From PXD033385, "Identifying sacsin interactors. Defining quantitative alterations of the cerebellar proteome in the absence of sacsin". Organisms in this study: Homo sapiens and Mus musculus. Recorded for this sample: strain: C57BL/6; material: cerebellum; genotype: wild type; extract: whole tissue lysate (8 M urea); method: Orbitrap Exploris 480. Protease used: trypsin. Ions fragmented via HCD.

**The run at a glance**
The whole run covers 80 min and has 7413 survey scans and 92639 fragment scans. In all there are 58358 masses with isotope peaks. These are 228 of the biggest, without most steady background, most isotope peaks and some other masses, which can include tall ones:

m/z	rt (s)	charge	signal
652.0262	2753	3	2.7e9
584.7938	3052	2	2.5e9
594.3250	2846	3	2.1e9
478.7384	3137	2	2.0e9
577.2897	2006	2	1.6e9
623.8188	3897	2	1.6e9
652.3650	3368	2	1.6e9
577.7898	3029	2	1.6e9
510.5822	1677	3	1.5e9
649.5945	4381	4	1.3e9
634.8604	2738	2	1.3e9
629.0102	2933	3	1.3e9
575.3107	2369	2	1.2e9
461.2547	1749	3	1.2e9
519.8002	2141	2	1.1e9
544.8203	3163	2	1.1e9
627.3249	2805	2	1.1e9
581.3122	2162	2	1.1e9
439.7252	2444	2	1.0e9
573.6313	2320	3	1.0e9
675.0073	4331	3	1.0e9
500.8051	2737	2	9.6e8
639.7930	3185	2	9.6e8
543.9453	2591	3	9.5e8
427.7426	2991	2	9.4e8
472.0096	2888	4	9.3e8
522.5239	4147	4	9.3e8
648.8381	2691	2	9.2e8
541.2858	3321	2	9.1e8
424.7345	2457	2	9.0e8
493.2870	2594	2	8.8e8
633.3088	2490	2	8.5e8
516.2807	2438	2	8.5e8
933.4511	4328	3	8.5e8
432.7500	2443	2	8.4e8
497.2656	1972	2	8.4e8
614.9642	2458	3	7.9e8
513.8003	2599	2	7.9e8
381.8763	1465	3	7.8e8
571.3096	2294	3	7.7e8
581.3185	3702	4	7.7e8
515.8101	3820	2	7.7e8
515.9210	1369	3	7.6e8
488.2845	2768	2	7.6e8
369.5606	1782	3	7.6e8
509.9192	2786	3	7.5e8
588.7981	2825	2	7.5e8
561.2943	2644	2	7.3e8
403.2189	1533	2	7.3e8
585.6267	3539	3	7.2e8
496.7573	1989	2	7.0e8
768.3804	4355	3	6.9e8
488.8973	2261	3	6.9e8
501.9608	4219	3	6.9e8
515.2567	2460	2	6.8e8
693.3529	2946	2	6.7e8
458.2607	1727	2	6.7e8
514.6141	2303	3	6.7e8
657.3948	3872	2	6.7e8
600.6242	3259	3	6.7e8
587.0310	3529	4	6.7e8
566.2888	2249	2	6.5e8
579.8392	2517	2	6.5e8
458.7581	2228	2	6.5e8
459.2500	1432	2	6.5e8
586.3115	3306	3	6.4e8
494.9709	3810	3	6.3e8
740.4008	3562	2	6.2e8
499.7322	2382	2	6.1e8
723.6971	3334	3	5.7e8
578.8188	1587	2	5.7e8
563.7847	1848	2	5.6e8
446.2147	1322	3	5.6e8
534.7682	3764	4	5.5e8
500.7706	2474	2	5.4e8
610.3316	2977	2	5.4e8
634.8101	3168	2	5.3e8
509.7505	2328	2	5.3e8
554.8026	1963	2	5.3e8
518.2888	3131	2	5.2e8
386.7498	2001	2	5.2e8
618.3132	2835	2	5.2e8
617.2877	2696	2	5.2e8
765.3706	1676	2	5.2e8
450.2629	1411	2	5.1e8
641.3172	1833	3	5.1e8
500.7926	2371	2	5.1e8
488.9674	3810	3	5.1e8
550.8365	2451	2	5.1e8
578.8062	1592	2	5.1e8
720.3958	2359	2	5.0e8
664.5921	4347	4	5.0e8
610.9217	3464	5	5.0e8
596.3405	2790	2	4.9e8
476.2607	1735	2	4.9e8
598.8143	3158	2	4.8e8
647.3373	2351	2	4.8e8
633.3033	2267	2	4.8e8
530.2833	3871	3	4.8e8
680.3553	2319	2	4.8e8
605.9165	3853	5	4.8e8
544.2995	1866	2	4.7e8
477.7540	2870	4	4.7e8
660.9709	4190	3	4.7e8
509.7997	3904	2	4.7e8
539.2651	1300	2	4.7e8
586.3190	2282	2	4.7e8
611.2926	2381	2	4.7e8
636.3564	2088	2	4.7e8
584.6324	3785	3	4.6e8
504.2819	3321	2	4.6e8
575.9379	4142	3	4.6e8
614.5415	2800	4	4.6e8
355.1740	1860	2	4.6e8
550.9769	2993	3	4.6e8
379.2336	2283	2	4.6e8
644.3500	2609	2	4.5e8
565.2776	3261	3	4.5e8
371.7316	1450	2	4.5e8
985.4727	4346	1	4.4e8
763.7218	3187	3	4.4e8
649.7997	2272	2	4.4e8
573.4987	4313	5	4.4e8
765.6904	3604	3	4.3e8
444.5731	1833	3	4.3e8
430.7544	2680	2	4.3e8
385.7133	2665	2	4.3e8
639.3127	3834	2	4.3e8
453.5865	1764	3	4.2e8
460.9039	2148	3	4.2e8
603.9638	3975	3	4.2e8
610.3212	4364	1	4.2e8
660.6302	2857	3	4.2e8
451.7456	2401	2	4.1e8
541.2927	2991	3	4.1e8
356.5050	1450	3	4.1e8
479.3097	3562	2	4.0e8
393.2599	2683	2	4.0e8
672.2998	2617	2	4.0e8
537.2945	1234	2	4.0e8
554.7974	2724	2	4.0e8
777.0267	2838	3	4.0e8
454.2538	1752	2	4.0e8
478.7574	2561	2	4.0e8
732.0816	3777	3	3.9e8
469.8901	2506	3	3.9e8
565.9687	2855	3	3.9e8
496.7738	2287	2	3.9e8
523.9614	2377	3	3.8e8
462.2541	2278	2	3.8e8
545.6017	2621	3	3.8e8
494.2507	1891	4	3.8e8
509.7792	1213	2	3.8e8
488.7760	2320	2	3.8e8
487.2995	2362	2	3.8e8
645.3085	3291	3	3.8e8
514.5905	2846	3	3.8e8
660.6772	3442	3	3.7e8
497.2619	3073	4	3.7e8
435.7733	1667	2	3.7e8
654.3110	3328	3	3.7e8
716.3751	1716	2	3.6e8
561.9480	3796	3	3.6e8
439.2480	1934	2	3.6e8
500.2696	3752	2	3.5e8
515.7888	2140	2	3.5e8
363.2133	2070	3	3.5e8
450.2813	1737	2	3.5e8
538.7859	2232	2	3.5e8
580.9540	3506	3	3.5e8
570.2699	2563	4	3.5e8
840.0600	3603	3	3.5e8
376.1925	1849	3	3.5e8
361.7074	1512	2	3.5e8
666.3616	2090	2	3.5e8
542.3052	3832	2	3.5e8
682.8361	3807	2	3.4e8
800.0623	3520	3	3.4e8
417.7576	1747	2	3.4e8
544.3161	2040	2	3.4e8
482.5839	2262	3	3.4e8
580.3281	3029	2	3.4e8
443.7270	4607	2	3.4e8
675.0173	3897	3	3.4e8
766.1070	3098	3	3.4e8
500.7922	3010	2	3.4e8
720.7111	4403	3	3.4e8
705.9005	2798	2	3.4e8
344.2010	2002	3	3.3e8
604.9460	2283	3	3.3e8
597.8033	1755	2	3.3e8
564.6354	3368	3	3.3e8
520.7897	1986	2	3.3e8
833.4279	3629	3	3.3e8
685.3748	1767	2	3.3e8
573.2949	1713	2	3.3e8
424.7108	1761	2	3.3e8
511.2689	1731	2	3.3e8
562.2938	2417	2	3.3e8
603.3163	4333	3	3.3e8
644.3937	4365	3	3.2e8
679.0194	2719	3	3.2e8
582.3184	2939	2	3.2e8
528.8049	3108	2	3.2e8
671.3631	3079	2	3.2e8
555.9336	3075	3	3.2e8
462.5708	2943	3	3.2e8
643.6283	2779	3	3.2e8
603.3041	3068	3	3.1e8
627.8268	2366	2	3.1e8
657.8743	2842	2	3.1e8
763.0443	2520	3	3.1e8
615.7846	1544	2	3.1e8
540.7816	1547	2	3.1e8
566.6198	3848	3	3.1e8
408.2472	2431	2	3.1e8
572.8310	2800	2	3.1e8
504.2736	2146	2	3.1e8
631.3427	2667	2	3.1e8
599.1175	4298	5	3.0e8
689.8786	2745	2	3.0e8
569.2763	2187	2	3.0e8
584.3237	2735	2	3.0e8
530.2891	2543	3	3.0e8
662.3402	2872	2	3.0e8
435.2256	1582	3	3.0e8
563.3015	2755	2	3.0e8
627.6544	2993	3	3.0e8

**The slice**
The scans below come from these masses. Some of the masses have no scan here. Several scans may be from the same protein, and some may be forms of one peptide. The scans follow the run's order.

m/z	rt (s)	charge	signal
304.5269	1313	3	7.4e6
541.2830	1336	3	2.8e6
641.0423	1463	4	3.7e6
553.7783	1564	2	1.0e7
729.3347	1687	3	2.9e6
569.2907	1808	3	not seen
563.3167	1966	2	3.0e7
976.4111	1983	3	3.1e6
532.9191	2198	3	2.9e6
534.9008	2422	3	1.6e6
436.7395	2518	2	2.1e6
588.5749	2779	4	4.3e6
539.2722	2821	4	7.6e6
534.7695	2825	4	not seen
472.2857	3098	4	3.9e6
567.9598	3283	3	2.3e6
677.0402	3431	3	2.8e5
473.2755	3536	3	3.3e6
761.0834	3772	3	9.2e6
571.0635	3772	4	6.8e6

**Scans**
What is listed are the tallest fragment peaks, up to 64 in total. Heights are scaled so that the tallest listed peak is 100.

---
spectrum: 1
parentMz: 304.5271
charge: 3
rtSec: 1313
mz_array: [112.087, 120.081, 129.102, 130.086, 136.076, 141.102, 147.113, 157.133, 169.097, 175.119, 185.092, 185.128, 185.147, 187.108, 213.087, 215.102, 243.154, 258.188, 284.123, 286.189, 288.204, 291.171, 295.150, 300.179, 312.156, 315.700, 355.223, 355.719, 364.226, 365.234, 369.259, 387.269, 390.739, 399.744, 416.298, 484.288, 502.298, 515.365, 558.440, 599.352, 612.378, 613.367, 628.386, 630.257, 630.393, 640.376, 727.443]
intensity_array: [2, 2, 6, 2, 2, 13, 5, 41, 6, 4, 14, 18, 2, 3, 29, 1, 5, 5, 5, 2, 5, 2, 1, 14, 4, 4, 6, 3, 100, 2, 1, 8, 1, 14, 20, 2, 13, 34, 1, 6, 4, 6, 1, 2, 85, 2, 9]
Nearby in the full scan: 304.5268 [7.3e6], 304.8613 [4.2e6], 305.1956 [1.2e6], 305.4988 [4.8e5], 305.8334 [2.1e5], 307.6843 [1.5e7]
Assignment: IAPDVLRK, probability 99%
From: AP-3 complex subunit beta-2 (Ap3b2, Q9JME5) (or a close relative)
Annotated peaks:
364.226	y6++
630.393	y5
157.133	a2
515.365	y4
213.087	int PD
416.298	y3
185.128	b2
185.092	int PD-CO
399.744	y7++
141.102	int AP-CO
727.443	y6
613.367	y5-NH3
355.223	y6-H2O++
129.102	y1-H2O
169.097	int AP
243.154	y6+++
258.188	y4++
284.123	int APD
147.113	y1
612.378	y5-H2O
312.156	int PDV
315.700	y5++
187.108	int DV-CO
484.288	int DVLR
130.086	y1-NH3
112.087	imm R-NH3
286.189	y2-NH3
215.102	int DV
390.739	y7-H2O++
369.259	int VLR

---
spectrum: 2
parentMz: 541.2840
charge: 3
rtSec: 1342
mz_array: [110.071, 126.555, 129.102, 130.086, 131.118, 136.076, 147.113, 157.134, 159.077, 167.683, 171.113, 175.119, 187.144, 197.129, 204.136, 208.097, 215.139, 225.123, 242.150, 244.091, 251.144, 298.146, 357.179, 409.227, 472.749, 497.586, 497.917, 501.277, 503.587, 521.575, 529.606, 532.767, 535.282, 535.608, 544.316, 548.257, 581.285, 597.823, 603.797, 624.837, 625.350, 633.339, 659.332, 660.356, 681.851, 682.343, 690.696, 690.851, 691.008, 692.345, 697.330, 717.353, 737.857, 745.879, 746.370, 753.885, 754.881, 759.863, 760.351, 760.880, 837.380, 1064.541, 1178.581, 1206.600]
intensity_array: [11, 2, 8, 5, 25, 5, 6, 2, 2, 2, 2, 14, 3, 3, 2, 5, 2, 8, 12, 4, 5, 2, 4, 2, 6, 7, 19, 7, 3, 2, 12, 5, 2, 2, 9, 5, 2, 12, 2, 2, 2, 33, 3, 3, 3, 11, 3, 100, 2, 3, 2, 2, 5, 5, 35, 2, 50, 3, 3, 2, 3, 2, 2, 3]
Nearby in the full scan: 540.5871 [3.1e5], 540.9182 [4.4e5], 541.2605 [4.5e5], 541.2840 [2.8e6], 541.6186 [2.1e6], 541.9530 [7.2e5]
Assignment: LQDAIHERDQLQR, probability 50% or LQDALHERDQLQR, probability 50%
Leucine and isoleucine cannot be told apart here.
From: Liprin-alpha 4 (Ppfia4, B8QI36)
Annotated peaks (top candidate):
690.851	y11++
754.881	y12++
746.370	y12-NH3++
633.339	y10++
175.119	y1
242.150	b2
597.823	y9++
682.343	y11-NH3++
110.071	imm H
544.316	y4
225.123	b2-NH3
472.749	y7++
532.767	y8-NH3++
745.879	y12-H2O++
357.179	b3
244.091	int QD
503.587	y12+++
681.851	y11-H2O++
535.282	precursor-H2O+++
603.797	b10++
535.608	precursor-NH3+++

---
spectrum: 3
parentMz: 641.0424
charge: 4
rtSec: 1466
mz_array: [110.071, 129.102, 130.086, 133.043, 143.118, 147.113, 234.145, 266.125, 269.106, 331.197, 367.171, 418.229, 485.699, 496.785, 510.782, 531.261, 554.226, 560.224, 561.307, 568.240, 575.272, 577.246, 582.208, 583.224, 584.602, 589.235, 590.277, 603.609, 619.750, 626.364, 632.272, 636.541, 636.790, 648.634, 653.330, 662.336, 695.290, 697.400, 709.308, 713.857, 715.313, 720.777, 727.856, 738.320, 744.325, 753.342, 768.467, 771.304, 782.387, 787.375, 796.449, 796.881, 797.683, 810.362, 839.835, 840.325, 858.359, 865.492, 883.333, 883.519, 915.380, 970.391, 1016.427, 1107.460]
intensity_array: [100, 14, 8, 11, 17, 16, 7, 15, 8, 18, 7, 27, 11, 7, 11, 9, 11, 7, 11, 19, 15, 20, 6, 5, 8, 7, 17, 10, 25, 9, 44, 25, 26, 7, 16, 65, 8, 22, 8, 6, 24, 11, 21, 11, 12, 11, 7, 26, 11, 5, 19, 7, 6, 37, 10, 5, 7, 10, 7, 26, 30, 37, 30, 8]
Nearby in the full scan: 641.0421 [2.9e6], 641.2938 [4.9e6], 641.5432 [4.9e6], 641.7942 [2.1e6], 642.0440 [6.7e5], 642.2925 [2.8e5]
Assignment: AVGRLEAVSHTSDMHC(cam)GYGDSPSK, probability 99%
From: Adenylyl cyclase-associated protein 1 (Cap1, P40124)
Annotated peaks:
110.071	imm H
662.336	b13++
810.362	y8
970.391	y9
418.229	y4
771.304	y14++
636.790	precursor-NH3++++
636.541	precursor-H2O++++
619.750	y11++
715.313	b20+++
697.400	b7
727.856	b14++
331.197	y3
143.118	a2
590.277	y6
147.113	y1
653.330	b13-H2O++
129.102	y1-H2O
744.325	b21+++
554.226	y10++
485.699	y9++
133.043	imm C(cam)
720.777	y13++
510.782	b10++
561.307	b11++
753.342	y7
865.492	b9-H2O
839.835	y15++
603.609	b17+++
626.364	b6
531.261	b15+++
269.106	int MH
130.086	y1-NH3
584.602	b16+++
1107.460	y10
234.145	y2
560.224	y15+++
589.235	y16+++
797.683	y22+++
787.375	b15-H2O++

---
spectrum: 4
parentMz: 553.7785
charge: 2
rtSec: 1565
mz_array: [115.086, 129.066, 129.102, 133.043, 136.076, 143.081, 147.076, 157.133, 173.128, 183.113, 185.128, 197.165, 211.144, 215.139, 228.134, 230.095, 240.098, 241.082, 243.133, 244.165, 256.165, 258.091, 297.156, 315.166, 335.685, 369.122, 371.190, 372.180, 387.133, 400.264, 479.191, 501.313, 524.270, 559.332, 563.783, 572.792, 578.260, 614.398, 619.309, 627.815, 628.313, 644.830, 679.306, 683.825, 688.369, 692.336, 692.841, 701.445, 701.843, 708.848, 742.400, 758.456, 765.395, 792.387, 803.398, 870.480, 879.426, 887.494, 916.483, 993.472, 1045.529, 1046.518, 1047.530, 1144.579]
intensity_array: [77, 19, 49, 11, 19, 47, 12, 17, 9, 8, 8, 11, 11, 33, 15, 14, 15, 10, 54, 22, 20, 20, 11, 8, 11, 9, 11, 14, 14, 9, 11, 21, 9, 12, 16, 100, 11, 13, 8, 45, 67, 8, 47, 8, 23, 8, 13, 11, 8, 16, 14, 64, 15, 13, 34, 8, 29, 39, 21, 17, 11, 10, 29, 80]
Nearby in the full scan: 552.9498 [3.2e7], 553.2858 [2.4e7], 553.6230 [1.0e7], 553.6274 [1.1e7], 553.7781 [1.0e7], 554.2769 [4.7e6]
Assignment: INSITVDNCK, probability 90%
From: Adenylyl cyclase-associated protein 1 (Cap1, P40124)
Annotated peaks:
129.102	y1-H2O
679.306	y6
879.426	y8
993.472	y9
228.134	b2
792.387	y7
297.156	b3-H2O
479.191	y4
578.260	y5
315.166	b3

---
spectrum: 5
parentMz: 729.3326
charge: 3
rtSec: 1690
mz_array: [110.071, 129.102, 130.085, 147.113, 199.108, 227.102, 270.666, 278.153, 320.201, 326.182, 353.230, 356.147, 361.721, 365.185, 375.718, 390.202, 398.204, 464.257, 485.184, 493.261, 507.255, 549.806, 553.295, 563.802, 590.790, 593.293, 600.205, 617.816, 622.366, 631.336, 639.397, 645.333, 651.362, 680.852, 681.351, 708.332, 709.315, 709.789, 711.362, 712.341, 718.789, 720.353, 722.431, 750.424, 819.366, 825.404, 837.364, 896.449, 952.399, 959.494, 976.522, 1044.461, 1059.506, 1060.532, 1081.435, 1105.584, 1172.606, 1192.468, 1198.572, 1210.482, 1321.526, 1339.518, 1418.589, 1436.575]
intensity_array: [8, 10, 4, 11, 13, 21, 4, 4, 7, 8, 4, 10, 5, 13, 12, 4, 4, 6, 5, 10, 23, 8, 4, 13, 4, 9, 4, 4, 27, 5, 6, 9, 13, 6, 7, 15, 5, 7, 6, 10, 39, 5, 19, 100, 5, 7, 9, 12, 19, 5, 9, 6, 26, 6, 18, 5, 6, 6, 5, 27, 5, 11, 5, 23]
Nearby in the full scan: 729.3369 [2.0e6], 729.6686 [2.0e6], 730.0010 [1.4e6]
Assignment: VPRPTAQPEEEDEDEVSMK, probability 99%
From: FK506-binding protein 15 (Fkbp15, Q6P9Q6)
Annotated peaks:
750.424	b7
718.789	y12++
1210.482	y10
622.366	b6
1436.575	y12
227.102	int PE
952.399	y8
722.431	a7
1081.435	y9
708.332	y6
365.185	y3
199.108	int PT
651.362	int PRPTAQ
375.718	b7++
1339.518	y11
147.113	y1
356.147	int PEE
129.102	y1-H2O
837.364	y7
976.522	b9
593.293	y5
709.789	y12-H2O++
464.257	y4
1192.468	y10-H2O
1321.526	y11-H2O
819.366	y7-H2O
959.494	b9-NH3
553.295	b10++
130.085	y1-NH3
278.153	y2
617.816	b11++
353.230	b3
398.204	int PTAQ

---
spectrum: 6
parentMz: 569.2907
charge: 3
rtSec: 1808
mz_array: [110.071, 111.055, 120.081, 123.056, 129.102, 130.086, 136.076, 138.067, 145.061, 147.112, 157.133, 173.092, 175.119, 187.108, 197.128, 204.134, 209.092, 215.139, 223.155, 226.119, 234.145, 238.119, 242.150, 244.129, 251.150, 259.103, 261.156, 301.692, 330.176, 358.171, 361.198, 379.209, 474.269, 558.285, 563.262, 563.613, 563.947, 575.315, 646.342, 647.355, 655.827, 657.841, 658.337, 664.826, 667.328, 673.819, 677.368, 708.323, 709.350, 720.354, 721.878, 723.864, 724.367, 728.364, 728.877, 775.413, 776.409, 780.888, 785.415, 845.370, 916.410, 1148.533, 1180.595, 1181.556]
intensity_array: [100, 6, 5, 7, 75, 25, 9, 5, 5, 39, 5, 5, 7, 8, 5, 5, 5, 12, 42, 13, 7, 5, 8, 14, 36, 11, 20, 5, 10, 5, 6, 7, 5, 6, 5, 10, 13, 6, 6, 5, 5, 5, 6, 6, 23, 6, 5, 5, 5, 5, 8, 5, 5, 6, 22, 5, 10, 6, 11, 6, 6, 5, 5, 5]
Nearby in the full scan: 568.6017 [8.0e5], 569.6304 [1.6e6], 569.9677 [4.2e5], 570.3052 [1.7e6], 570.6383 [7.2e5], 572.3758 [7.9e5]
Assignment: HIIQNALAHC(cam)C(cam)LAGK, probability 98%
From: Calmodulin-regulated spectrin-associated protein 2 (Camsap2, Q8C1B1)
Annotated peaks:
110.071	imm H
129.102	y1-H2O
223.155	a2
147.112	y1
251.150	b2
130.086	y1-NH3
563.947	precursor-NH3+++ iso1
563.613	precursor-NH3+++
187.108	y2-NH3
242.150	int LAG
728.364	y13++
916.410	y8
845.370	y7
204.134	y2
708.323	y6
677.368	b6

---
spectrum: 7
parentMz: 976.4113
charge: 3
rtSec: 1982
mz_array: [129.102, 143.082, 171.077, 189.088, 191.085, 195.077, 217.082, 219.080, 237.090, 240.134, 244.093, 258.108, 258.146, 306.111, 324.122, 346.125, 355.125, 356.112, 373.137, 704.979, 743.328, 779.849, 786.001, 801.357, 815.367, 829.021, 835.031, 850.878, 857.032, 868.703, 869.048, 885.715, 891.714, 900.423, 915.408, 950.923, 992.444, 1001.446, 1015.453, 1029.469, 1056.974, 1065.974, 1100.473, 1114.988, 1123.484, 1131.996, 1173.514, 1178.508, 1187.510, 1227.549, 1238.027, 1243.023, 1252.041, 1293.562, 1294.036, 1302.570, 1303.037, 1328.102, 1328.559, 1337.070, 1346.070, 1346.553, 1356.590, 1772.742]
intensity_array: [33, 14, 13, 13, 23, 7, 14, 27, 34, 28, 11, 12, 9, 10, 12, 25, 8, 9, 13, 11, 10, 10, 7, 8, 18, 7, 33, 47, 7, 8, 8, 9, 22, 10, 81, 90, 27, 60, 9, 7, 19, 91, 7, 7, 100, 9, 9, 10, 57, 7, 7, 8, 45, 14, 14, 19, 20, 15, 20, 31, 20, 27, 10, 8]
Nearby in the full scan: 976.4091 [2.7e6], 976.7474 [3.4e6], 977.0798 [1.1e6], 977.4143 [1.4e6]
Assignment: SEEKPETVEEEDRAAEATEDQETSMS, probability 99%
From: Caytaxin (Atcay, Q8BHE3)
Annotated peaks:
1123.484	b20++
1065.974	b19++
950.923	b17++
915.408	b16++
1001.446	b18++
1187.510	b21++
850.878	b15++
1252.041	b22++
237.090	y2
1337.070	b24-H2O++
240.134	int EK-H2O
992.444	b18-H2O++
219.080	y2-H2O
346.125	b3
1346.070	b24++
1056.974	b19-H2O++
1302.570	b23++
815.367	b14++
1294.036	b23-NH3++
1293.562	b23-H2O++
143.082	int AA
217.082	b2
189.088	a2
373.137	int EDQ
324.122	y3
258.108	int QE
244.093	int DQ
306.111	y3-H2O
1178.508	b21-H2O++
900.423	b8
779.849	b13++
258.146	int EK
1243.023	b22-H2O++
355.125	int EDQ-H2O
801.357	b7
1114.988	b20-NH3++
1029.469	b9

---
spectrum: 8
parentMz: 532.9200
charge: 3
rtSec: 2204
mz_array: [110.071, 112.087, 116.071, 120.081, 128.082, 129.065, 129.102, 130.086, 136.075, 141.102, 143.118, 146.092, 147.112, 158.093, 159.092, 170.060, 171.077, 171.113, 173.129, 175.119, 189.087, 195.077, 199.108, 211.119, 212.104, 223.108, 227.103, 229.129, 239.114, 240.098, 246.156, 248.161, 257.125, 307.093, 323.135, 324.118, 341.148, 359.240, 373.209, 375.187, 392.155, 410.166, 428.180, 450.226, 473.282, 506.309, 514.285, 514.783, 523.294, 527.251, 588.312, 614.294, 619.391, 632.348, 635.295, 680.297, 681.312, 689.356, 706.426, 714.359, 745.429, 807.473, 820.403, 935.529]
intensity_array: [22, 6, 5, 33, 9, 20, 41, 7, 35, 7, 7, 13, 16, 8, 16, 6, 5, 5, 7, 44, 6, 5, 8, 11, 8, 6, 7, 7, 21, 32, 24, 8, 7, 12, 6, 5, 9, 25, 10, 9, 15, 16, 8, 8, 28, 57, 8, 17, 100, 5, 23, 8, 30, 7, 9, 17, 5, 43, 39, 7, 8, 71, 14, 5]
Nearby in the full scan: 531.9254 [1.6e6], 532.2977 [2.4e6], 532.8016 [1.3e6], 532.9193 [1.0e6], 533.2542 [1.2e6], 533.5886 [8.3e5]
Assignment: WKSDYPMTDGQLR, probability 99%
From: Ubiquitin domain-containing protein 1 (Ubtd1, Q91WB7) (or a close relative)
Annotated peaks:
175.119	y1
689.356	y6
136.075	imm Y
473.282	y4
588.312	y5
680.297	b5
159.092	imm W
820.403	y7
158.093	b2++
450.226	y8-H2O++
112.087	imm R-NH3
527.251	precursor-NH3+++
Probable co-eluting peptide: QQTSLFIAR, 2+, precursor 532.30. Ions: y2 246.156, b2 257.125, y3 359.240, y4 506.309, y5 619.391, y6 706.426, y7 807.473, y8 935.529

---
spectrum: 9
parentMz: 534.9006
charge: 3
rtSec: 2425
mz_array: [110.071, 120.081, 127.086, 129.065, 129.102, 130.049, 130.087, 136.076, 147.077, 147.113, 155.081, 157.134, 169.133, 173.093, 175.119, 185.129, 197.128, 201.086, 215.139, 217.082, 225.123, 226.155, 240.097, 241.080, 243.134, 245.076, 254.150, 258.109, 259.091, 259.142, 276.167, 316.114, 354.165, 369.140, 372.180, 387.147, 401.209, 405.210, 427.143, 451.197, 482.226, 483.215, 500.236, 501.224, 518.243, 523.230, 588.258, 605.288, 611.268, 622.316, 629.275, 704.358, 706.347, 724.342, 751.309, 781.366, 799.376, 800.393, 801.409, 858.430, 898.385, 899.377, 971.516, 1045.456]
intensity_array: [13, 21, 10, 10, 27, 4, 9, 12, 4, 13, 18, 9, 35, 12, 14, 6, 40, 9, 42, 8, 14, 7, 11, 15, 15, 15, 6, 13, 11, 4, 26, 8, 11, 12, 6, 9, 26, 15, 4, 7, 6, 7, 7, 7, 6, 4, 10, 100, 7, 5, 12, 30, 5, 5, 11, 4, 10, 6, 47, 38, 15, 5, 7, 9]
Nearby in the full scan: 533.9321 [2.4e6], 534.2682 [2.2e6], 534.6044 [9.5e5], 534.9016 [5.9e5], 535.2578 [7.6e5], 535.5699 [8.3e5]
Assignment: LEDEAFFYHSNCK, probability 99%
From: Thymocyte nuclear protein 1 (Thyn1, Q91YJ3)
Annotated peaks:
215.139	a2
129.102	y1-H2O
120.081	imm F
898.385	y7
243.134	b2
225.123	b2-H2O
147.113	y1
110.071	imm H
136.076	imm Y
751.309	y6
588.258	y5
1045.456	y8
130.087	y1-NH3
316.114	int DEA
611.268	b10-H2O++
451.197	y4
523.230	y8++

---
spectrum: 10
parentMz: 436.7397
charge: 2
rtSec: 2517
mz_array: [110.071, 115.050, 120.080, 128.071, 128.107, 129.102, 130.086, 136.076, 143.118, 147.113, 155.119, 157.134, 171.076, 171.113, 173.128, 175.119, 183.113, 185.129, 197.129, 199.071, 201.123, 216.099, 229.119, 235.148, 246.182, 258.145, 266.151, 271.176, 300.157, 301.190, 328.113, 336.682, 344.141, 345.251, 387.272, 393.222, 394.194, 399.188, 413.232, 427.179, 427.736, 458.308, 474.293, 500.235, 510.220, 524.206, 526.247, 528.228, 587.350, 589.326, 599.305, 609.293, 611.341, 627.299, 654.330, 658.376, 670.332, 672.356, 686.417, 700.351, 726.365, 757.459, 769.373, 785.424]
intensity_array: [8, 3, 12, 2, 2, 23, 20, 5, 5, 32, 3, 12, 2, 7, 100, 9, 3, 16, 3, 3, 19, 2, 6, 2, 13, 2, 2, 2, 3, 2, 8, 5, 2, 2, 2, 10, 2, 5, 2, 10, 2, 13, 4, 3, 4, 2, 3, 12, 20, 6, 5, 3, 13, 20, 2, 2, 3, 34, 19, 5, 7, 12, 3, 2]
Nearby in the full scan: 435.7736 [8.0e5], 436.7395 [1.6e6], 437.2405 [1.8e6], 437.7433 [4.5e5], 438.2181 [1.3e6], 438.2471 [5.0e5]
Assignment: DIGP(ox)EVVK, probability 90%
From: Peroxisomal multifunctional enzyme type 2 (HSD17B4, P51659, Homo sapiens)
Annotated peaks:
147.113	y1
129.102	y1-H2O
627.299	b6
130.086	y1-NH3
587.350	y5
201.123	a2
246.182	y2
528.228	b5
757.459	y7
726.365	b7
229.119	b2
599.305	a6
399.188	b4
510.220	b5-H2O
474.293	y4
609.293	b6-H2O
500.235	a5
345.251	y3
258.145	a3
427.736	precursor-H2O++

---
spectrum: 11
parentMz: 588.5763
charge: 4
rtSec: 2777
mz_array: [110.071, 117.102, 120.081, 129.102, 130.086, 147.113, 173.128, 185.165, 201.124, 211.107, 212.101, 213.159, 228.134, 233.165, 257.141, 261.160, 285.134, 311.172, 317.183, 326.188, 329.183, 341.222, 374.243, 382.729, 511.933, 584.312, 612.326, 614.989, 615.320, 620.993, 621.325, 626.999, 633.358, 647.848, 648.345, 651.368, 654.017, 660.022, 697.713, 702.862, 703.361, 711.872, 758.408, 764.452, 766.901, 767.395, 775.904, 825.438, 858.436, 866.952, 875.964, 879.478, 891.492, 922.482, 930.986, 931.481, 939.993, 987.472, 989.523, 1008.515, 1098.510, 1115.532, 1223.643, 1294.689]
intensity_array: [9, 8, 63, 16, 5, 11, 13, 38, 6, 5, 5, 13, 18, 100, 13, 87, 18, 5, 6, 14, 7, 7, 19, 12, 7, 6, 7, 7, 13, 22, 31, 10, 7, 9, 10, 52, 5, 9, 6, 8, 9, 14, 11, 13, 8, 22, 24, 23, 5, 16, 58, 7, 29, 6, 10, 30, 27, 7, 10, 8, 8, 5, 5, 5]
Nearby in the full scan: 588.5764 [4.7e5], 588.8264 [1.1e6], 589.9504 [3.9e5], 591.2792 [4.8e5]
Assignment: LFLVQTVQQASKEDIPGRGHK, probability 99%
From: Latexin (Lxn, P70202)
Annotated peaks:
233.165	a2
261.160	b2
120.081	imm F
875.964	y16++
651.368	y6
185.165	int LV-CO
931.481	y17-NH3++
939.993	y17++
775.904	y14++
825.438	y15++
767.395	y14-NH3++
374.243	b3
228.134	int VQ
129.102	y1-H2O
866.952	y16-H2O++
326.188	y6++
711.872	y13++
173.128	int TV-CO
213.159	int LV
764.452	y7
382.729	y7++
147.113	y1
626.999	y17+++
648.345	y12++ iso1
930.986	y17-H2O++
989.523	y18++
703.361	y13-NH3++
647.848	y12++
660.022	y18+++
110.071	imm H
766.901	y14-H2O++
1008.515	y9
879.478	y8
329.183	int VQT
612.326	y11++
201.124	int TV
697.713	y19+++
584.312	y16+++
1223.643	y11
130.086	y1-NH3
311.172	int VQT-H2O
1294.689	y12

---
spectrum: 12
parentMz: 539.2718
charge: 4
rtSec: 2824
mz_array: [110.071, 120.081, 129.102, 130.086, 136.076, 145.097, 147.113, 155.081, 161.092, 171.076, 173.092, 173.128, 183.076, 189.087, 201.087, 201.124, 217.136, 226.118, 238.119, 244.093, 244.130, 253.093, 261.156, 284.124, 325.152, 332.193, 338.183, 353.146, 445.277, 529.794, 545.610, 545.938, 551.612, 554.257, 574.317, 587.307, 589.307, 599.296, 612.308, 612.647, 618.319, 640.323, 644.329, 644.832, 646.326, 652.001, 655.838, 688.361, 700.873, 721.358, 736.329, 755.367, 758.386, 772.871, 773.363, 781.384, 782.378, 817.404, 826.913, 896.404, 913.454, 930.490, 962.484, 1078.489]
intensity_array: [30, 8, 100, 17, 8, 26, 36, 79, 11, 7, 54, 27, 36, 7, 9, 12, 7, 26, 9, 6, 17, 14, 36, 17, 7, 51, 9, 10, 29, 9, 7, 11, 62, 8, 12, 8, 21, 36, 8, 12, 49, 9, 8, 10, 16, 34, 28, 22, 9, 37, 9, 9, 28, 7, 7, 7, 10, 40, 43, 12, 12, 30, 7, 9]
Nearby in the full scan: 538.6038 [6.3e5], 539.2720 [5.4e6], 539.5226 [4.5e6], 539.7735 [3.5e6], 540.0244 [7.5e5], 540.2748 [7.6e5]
Assignment: EATSIHDLNDKLENELANK, probability 99%
From: Liprin-alpha 4 (Ppfia4, B8QI36)
Annotated peaks:
129.102	y1-H2O
551.612	y14+++
173.092	a2
332.193	y3
618.319	y16+++
826.913	y14++
817.404	y7
147.113	y1
183.076	b2-H2O
261.156	y2
652.001	y17+++
930.490	y8
110.071	imm H
445.277	y4
758.386	y13++
173.128	int SI-CO
688.361	y6
589.307	y15+++
244.130	y2-NH3
284.124	b3-H2O
130.086	y1-NH3
253.093	int HD
201.124	int SI
574.317	y5
913.454	y8-NH3
161.092	int TS-CO
644.832	y11++ iso1
201.087	b2
338.183	int SIH
736.329	b7-H2O
700.873	y12++
529.794	y9++
644.329	y11++
587.307	y10++
189.087	int TS
171.076	int TS-H2O
244.093	int EN

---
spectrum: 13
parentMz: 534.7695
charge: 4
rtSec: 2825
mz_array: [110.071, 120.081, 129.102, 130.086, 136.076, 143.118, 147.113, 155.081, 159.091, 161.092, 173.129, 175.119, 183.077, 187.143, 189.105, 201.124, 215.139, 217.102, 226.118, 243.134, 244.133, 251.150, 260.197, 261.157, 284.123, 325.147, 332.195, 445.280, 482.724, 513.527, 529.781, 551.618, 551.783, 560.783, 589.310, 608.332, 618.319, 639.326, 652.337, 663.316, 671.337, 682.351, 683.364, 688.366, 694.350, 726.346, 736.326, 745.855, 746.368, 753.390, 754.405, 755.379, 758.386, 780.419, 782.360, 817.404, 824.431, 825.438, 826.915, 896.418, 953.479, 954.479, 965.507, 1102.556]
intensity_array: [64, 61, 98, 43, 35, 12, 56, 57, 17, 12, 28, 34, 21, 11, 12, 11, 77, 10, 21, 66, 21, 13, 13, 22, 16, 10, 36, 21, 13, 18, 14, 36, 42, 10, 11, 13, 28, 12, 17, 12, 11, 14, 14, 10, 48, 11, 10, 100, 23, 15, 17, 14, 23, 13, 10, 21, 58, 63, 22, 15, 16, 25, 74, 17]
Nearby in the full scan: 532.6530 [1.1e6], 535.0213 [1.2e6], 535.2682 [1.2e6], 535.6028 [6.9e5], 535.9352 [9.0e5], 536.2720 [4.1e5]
Relative to scan 12, the neutral mass is about 18.01 Da lighter. Shared peaks include scan 12's y4, y6, y7, y13++, y14++, y14+++, y15+++ and y16+++. Shifted by that mass: scan 12's b2 to 183.077.
Assignment: (pyro)-EATSIHDLNDKLENELANK, probability 70%
From: Liprin-alpha 4 (Ppfia4, B8QI36), if the peptide is right
Annotated peaks:
129.102	y1-H2O
110.071	imm H
155.081	a2
147.113	y1
130.086	y1-NH3
332.195	y3
551.618	y14+++
618.319	y16+++
758.386	y13++
826.915	y14++
261.157	y2
445.280	y4
244.133	y2-NH3
817.404	y7
183.077	b2
284.123	b3
671.337	y6-NH3
589.310	y15+++
736.326	b7
688.366	y6

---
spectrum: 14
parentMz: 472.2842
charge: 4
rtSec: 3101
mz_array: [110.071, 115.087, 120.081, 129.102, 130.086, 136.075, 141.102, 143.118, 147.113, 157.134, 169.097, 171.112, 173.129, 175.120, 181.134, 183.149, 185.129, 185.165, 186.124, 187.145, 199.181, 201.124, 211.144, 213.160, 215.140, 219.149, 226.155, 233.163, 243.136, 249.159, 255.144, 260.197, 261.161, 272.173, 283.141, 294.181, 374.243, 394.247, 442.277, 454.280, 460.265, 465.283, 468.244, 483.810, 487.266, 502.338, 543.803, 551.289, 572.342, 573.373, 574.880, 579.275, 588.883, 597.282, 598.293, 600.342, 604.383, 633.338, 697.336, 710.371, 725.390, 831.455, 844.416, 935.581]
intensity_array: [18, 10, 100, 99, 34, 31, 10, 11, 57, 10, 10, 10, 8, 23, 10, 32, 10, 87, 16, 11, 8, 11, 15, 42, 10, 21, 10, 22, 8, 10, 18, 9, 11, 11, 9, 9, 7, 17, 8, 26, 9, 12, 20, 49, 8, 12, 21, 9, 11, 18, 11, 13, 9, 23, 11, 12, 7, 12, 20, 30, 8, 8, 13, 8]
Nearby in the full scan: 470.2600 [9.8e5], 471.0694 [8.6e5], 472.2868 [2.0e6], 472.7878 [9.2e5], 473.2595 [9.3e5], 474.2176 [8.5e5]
Assignment: KLFLAPKPAPILESSFK, probability 99%
From: AP-3 complex subunit beta-2 (Ap3b2, Q9JME5)
Annotated peaks:
120.081	imm F
129.102	y1-H2O
147.113	y1
483.810	b9++
130.086	y1-NH3
710.371	y6
597.282	y5
468.244	y4
573.373	b5
394.247	int APKP
186.124	b3-H2O++
579.275	y5-H2O
600.342	y11-NH3++
502.338	b4
588.883	b11++
294.181	y2
487.266	y9-H2O++
604.383	int PKPAPI
374.243	int LFL

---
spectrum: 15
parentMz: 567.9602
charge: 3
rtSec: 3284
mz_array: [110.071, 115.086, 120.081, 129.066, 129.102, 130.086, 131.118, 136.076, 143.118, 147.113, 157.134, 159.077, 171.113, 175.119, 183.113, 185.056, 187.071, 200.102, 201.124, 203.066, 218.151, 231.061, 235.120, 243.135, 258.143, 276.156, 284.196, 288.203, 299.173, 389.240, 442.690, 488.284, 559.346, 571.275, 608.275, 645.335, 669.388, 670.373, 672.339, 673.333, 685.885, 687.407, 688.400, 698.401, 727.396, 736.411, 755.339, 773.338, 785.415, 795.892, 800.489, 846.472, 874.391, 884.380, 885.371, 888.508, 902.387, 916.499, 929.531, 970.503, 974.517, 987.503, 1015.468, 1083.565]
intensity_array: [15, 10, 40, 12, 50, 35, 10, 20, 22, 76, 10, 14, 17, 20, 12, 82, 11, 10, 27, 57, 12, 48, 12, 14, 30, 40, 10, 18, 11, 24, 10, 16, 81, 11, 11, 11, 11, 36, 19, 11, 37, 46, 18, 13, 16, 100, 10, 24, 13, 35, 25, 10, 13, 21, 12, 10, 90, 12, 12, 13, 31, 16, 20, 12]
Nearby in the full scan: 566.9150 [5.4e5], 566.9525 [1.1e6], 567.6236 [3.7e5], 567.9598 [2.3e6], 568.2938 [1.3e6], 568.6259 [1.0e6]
Assignment: DDTGRVEELQGLLEK, probability 99%
From: Liprin-alpha 4 (Ppfia4, B8QI36)
Annotated peaks:
736.411	y13++
902.387	b8
559.346	y5
147.113	y1
203.066	a2
129.102	y1-H2O
231.061	b2
687.407	y6
276.156	y2
685.885	y12++
670.373	y6-NH3
130.086	y1-NH3
258.143	y2-H2O
800.489	y7
773.338	b7
389.240	y3
143.118	int GL-CO
884.380	b8-H2O
1015.468	b9
171.113	int GL
159.077	int TG
243.135	int EL
785.415	y14-NH3++
874.391	a8
929.531	y8
299.173	int LQG
669.388	y6-H2O
442.690	b8-H2O++
284.196	int GLL
755.339	b7-H2O

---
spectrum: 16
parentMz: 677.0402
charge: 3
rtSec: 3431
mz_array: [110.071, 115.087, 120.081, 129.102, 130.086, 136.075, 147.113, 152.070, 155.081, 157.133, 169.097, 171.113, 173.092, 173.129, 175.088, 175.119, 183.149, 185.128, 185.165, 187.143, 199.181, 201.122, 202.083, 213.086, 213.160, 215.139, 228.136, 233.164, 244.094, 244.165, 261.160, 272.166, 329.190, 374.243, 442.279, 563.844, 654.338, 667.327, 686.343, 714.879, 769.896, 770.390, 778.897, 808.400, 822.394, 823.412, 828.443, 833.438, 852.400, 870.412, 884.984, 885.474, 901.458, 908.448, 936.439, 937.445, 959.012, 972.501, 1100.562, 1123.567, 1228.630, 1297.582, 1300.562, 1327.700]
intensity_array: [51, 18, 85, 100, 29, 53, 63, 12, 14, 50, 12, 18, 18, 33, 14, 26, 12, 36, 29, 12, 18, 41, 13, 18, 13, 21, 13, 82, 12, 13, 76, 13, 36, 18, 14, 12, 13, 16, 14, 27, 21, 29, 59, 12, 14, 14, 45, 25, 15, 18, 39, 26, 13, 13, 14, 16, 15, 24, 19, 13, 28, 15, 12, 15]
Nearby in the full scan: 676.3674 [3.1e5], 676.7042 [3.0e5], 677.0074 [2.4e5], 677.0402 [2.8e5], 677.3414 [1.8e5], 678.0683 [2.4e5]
Relative to scan 11, the neutral mass is about 322.18 Da lighter. The peaks in common include that scan's b2 and b3. Shifted by that mass: scan 11's y6 to 329.190 (y3 here), y7 to 442.279 (y4 here), y9 to 686.343 (y6 here), y11 to 901.458 (y8 here), y12 to 972.501 (y9 here).
Assignment: LFLVQTVQQASKEDIPGR, probability 99%
From: Latexin (Lxn, P70202)
Annotated peaks:
120.081	imm F
233.164	a2
261.160	b2
778.897	y14++
828.443	y15++
884.984	y16++
329.190	y3
770.390	y14-NH3++
1228.630	y11
714.879	y13++
175.119	y1
972.501	y9
769.896	y14-H2O++
1100.562	y10
374.243	b3
1327.700	y12
442.279	y4
686.343	y6
901.458	y8

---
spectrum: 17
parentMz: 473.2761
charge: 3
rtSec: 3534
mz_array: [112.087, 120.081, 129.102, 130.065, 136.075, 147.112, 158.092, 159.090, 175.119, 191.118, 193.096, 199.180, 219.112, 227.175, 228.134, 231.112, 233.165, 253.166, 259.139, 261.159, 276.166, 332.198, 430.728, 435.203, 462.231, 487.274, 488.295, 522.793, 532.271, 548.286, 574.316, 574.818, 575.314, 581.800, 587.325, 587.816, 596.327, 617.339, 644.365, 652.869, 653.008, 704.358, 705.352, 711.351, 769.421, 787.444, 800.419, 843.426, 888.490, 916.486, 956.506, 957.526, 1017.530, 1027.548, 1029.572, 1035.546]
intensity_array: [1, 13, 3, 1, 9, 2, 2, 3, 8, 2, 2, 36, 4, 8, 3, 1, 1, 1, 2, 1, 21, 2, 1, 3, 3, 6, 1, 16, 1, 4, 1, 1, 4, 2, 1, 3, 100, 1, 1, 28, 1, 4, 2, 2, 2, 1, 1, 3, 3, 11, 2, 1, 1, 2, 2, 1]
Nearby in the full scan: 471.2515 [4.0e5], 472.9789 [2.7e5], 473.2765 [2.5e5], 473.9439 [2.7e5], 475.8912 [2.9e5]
Assignment: LLFALRELGETR, probability 99%
From: Nucleoprotein TPR (Tpr, F6ZDS4)
Annotated peaks:
596.327	y10++
199.180	a2
652.869	y11++
276.166	y2
522.793	y9++
120.081	imm F
175.119	y1
227.175	b2
487.274	y8++
704.358	y6
575.314	y5
219.112	int FA
843.426	y7-NH3
587.816	y10-NH3++
462.231	y4
191.118	int FA-CO
1027.548	y9-NH3
158.092	y1-NH3
956.506	y8-NH3
259.139	y2-NH3
332.198	int LFA
430.728	y7++
233.165	int LF-CO
112.087	imm R-NH3
261.159	int LF
587.325	y10-H2O++
488.295	int FALR

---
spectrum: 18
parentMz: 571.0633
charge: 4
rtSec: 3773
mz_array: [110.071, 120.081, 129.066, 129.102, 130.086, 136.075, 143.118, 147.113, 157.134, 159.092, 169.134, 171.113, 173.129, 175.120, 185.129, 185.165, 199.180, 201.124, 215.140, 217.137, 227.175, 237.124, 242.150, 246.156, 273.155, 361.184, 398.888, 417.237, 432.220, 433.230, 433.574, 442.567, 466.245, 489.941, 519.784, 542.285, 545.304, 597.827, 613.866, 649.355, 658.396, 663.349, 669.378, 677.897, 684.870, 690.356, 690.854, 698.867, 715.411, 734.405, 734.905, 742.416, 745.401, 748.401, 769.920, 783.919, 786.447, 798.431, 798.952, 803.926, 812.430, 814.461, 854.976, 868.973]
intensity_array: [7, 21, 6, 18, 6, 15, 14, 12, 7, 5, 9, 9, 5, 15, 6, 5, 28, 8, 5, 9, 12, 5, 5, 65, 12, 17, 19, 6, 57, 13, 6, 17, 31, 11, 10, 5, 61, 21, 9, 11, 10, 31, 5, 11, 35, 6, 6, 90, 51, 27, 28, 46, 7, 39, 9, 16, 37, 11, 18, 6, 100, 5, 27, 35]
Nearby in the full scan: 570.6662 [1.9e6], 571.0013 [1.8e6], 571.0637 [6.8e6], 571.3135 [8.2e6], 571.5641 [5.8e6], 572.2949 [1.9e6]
Assignment: RLFNVDRHVGMAVAGLLADAR, probability 99%
From: Proteasome subunit alpha type-3 (Psma3, O70435)
Annotated peaks:
812.430	b15++
698.867	b12++
246.156	y2
545.304	y5
432.220	y4
715.411	y7
748.401	b13++
786.447	y8
868.973	b16++
466.245	b12+++
663.349	b11++
199.180	int LL-CO
597.827	b10++
120.081	imm F
398.888	b10+++
442.567	b11+++
361.184	y3
783.919	b14++
175.120	y1
143.118	int AV-CO
273.155	y5++
227.175	int LL
519.784	b8++
171.113	int AV
745.401	b6
157.134	int LA-CO
110.071	imm H
690.854	b12-NH3++ iso1
129.066	int AG
690.356	b12-NH3++
185.129	int LA
242.150	int AVA

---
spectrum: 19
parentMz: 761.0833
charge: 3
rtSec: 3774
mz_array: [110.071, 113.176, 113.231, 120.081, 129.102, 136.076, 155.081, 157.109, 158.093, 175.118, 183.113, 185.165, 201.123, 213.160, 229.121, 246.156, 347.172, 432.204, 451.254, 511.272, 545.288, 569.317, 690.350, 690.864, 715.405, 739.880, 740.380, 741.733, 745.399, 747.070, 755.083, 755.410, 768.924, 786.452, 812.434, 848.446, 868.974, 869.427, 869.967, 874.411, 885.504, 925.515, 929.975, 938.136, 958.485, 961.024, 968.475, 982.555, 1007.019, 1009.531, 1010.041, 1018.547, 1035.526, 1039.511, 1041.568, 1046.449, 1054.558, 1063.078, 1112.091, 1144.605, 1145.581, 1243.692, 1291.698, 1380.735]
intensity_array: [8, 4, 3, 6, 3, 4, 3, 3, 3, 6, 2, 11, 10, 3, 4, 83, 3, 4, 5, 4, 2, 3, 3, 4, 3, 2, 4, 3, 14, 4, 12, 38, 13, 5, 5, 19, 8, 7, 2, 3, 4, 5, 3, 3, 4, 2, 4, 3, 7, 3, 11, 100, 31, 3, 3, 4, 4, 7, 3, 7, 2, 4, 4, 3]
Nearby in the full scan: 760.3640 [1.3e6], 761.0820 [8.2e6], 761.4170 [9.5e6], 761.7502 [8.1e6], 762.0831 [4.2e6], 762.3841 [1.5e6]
Same neutral mass as scan 18, in a different charge state and at about the same time. The peaks in common include scan 18's b6, b15++, b16++, y1, y2, y7 and y8.
Assignment: RLFNVDRHVGMAVAGLLADAR, probability 99%
From: Proteasome subunit alpha type-3 (Psma3, O70435)
Annotated peaks:
1018.547	b19++
246.156	y2
755.410	precursor-NH3+++
745.399	b6
768.924	y15++
755.083	precursor-H2O+++
1010.041	b19-NH3++
110.071	imm H
868.974	b16++
1144.605	y12
1063.078	y20++
120.081	imm F
175.118	y1
786.452	y8
451.254	b7++
925.515	b17++
812.434	b15++
511.272	b8-NH3++
690.864	y14++
1243.692	y13
1054.558	y20-NH3++
885.504	y9
740.380	b13-NH3++ iso1
1380.735	y14
1009.531	b19-H2O++
569.317	b9++
690.350	b12-NH3++
715.405	y7
157.109	y1-H2O
158.093	y1-NH3
739.880	b13-NH3++
961.024	b18++
Probable co-eluting peptide: VIGPGYPIRALVGDEAELPC(cam)R, 3+, precursor 761.40. Ions: b2 213.160, y3 432.204, y4 545.288, y7 874.411, y9 1046.449

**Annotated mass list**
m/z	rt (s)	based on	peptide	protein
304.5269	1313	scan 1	IAPDVLRK	Ap3b2 (or a close relative)
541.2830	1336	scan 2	LQDAIHERDQLQR (I or L uncertain)	Ppfia4
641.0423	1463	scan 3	AVGRLEAVSHTSDMHC(cam)GYGDSPSK	Cap1
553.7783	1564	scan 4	INSITVDNCK	Cap1
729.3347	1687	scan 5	VPRPTAQPEEEDEDEVSMK	Fkbp15
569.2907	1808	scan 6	HIIQNALAHC(cam)C(cam)LAGK	Camsap2
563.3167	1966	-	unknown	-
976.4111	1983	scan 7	SEEKPETVEEEDRAAEATEDQETSMS	Atcay
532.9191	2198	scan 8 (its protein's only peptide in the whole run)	WKSDYPMTDGQLR	Ubtd1 (or a close relative) (rests on one peptide)
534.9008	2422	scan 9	LEDEAFFYHSNCK	Thyn1
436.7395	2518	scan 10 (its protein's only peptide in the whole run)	DIGP(ox)EVVK	HSD17B4 (rests on one peptide)
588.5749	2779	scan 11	LFLVQTVQQASKEDIPGRGHK	Lxn
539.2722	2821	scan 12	EATSIHDLNDKLENELANK	Ppfia4
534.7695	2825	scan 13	(pyro)-EATSIHDLNDKLENELANK (uncertain)	Ppfia4, if the peptide is right
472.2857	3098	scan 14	KLFLAPKPAPILESSFK	Ap3b2
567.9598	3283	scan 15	DDTGRVEELQGLLEK	Ppfia4
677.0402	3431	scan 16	LFLVQTVQQASKEDIPGR	Lxn
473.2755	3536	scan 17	LLFALRELGETR	Tpr
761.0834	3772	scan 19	RLFNVDRHVGMAVAGLLADAR	Psma3
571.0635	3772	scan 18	RLFNVDRHVGMAVAGLLADAR	Psma3

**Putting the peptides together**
- Scans 1 and 14: 2 peptides of AP-3 complex subunit beta-2 (Ap3b2, Q9JME5). These scans cover residues 518-525 and 601-617 of its 1082 residues. 1 of the peptides could also come from a close relative.
- Scans 2, 12 and 15: 3 peptides of Liprin-alpha 4 (Ppfia4, B8QI36). These scans cover residues 58-70, 223-237 and 311-329 of its 1187 residues. Scan 13 may belong here too.
- Scans 3 and 4: 2 peptides of Adenylyl cyclase-associated protein 1 (Cap1, P40124). These scans cover residues 14-37 and 366-375 of its 474 residues.
- Scans 11 and 16: 2 peptides of Latexin (Lxn, P70202). These scans cover residues 31-51 of its 222 residues.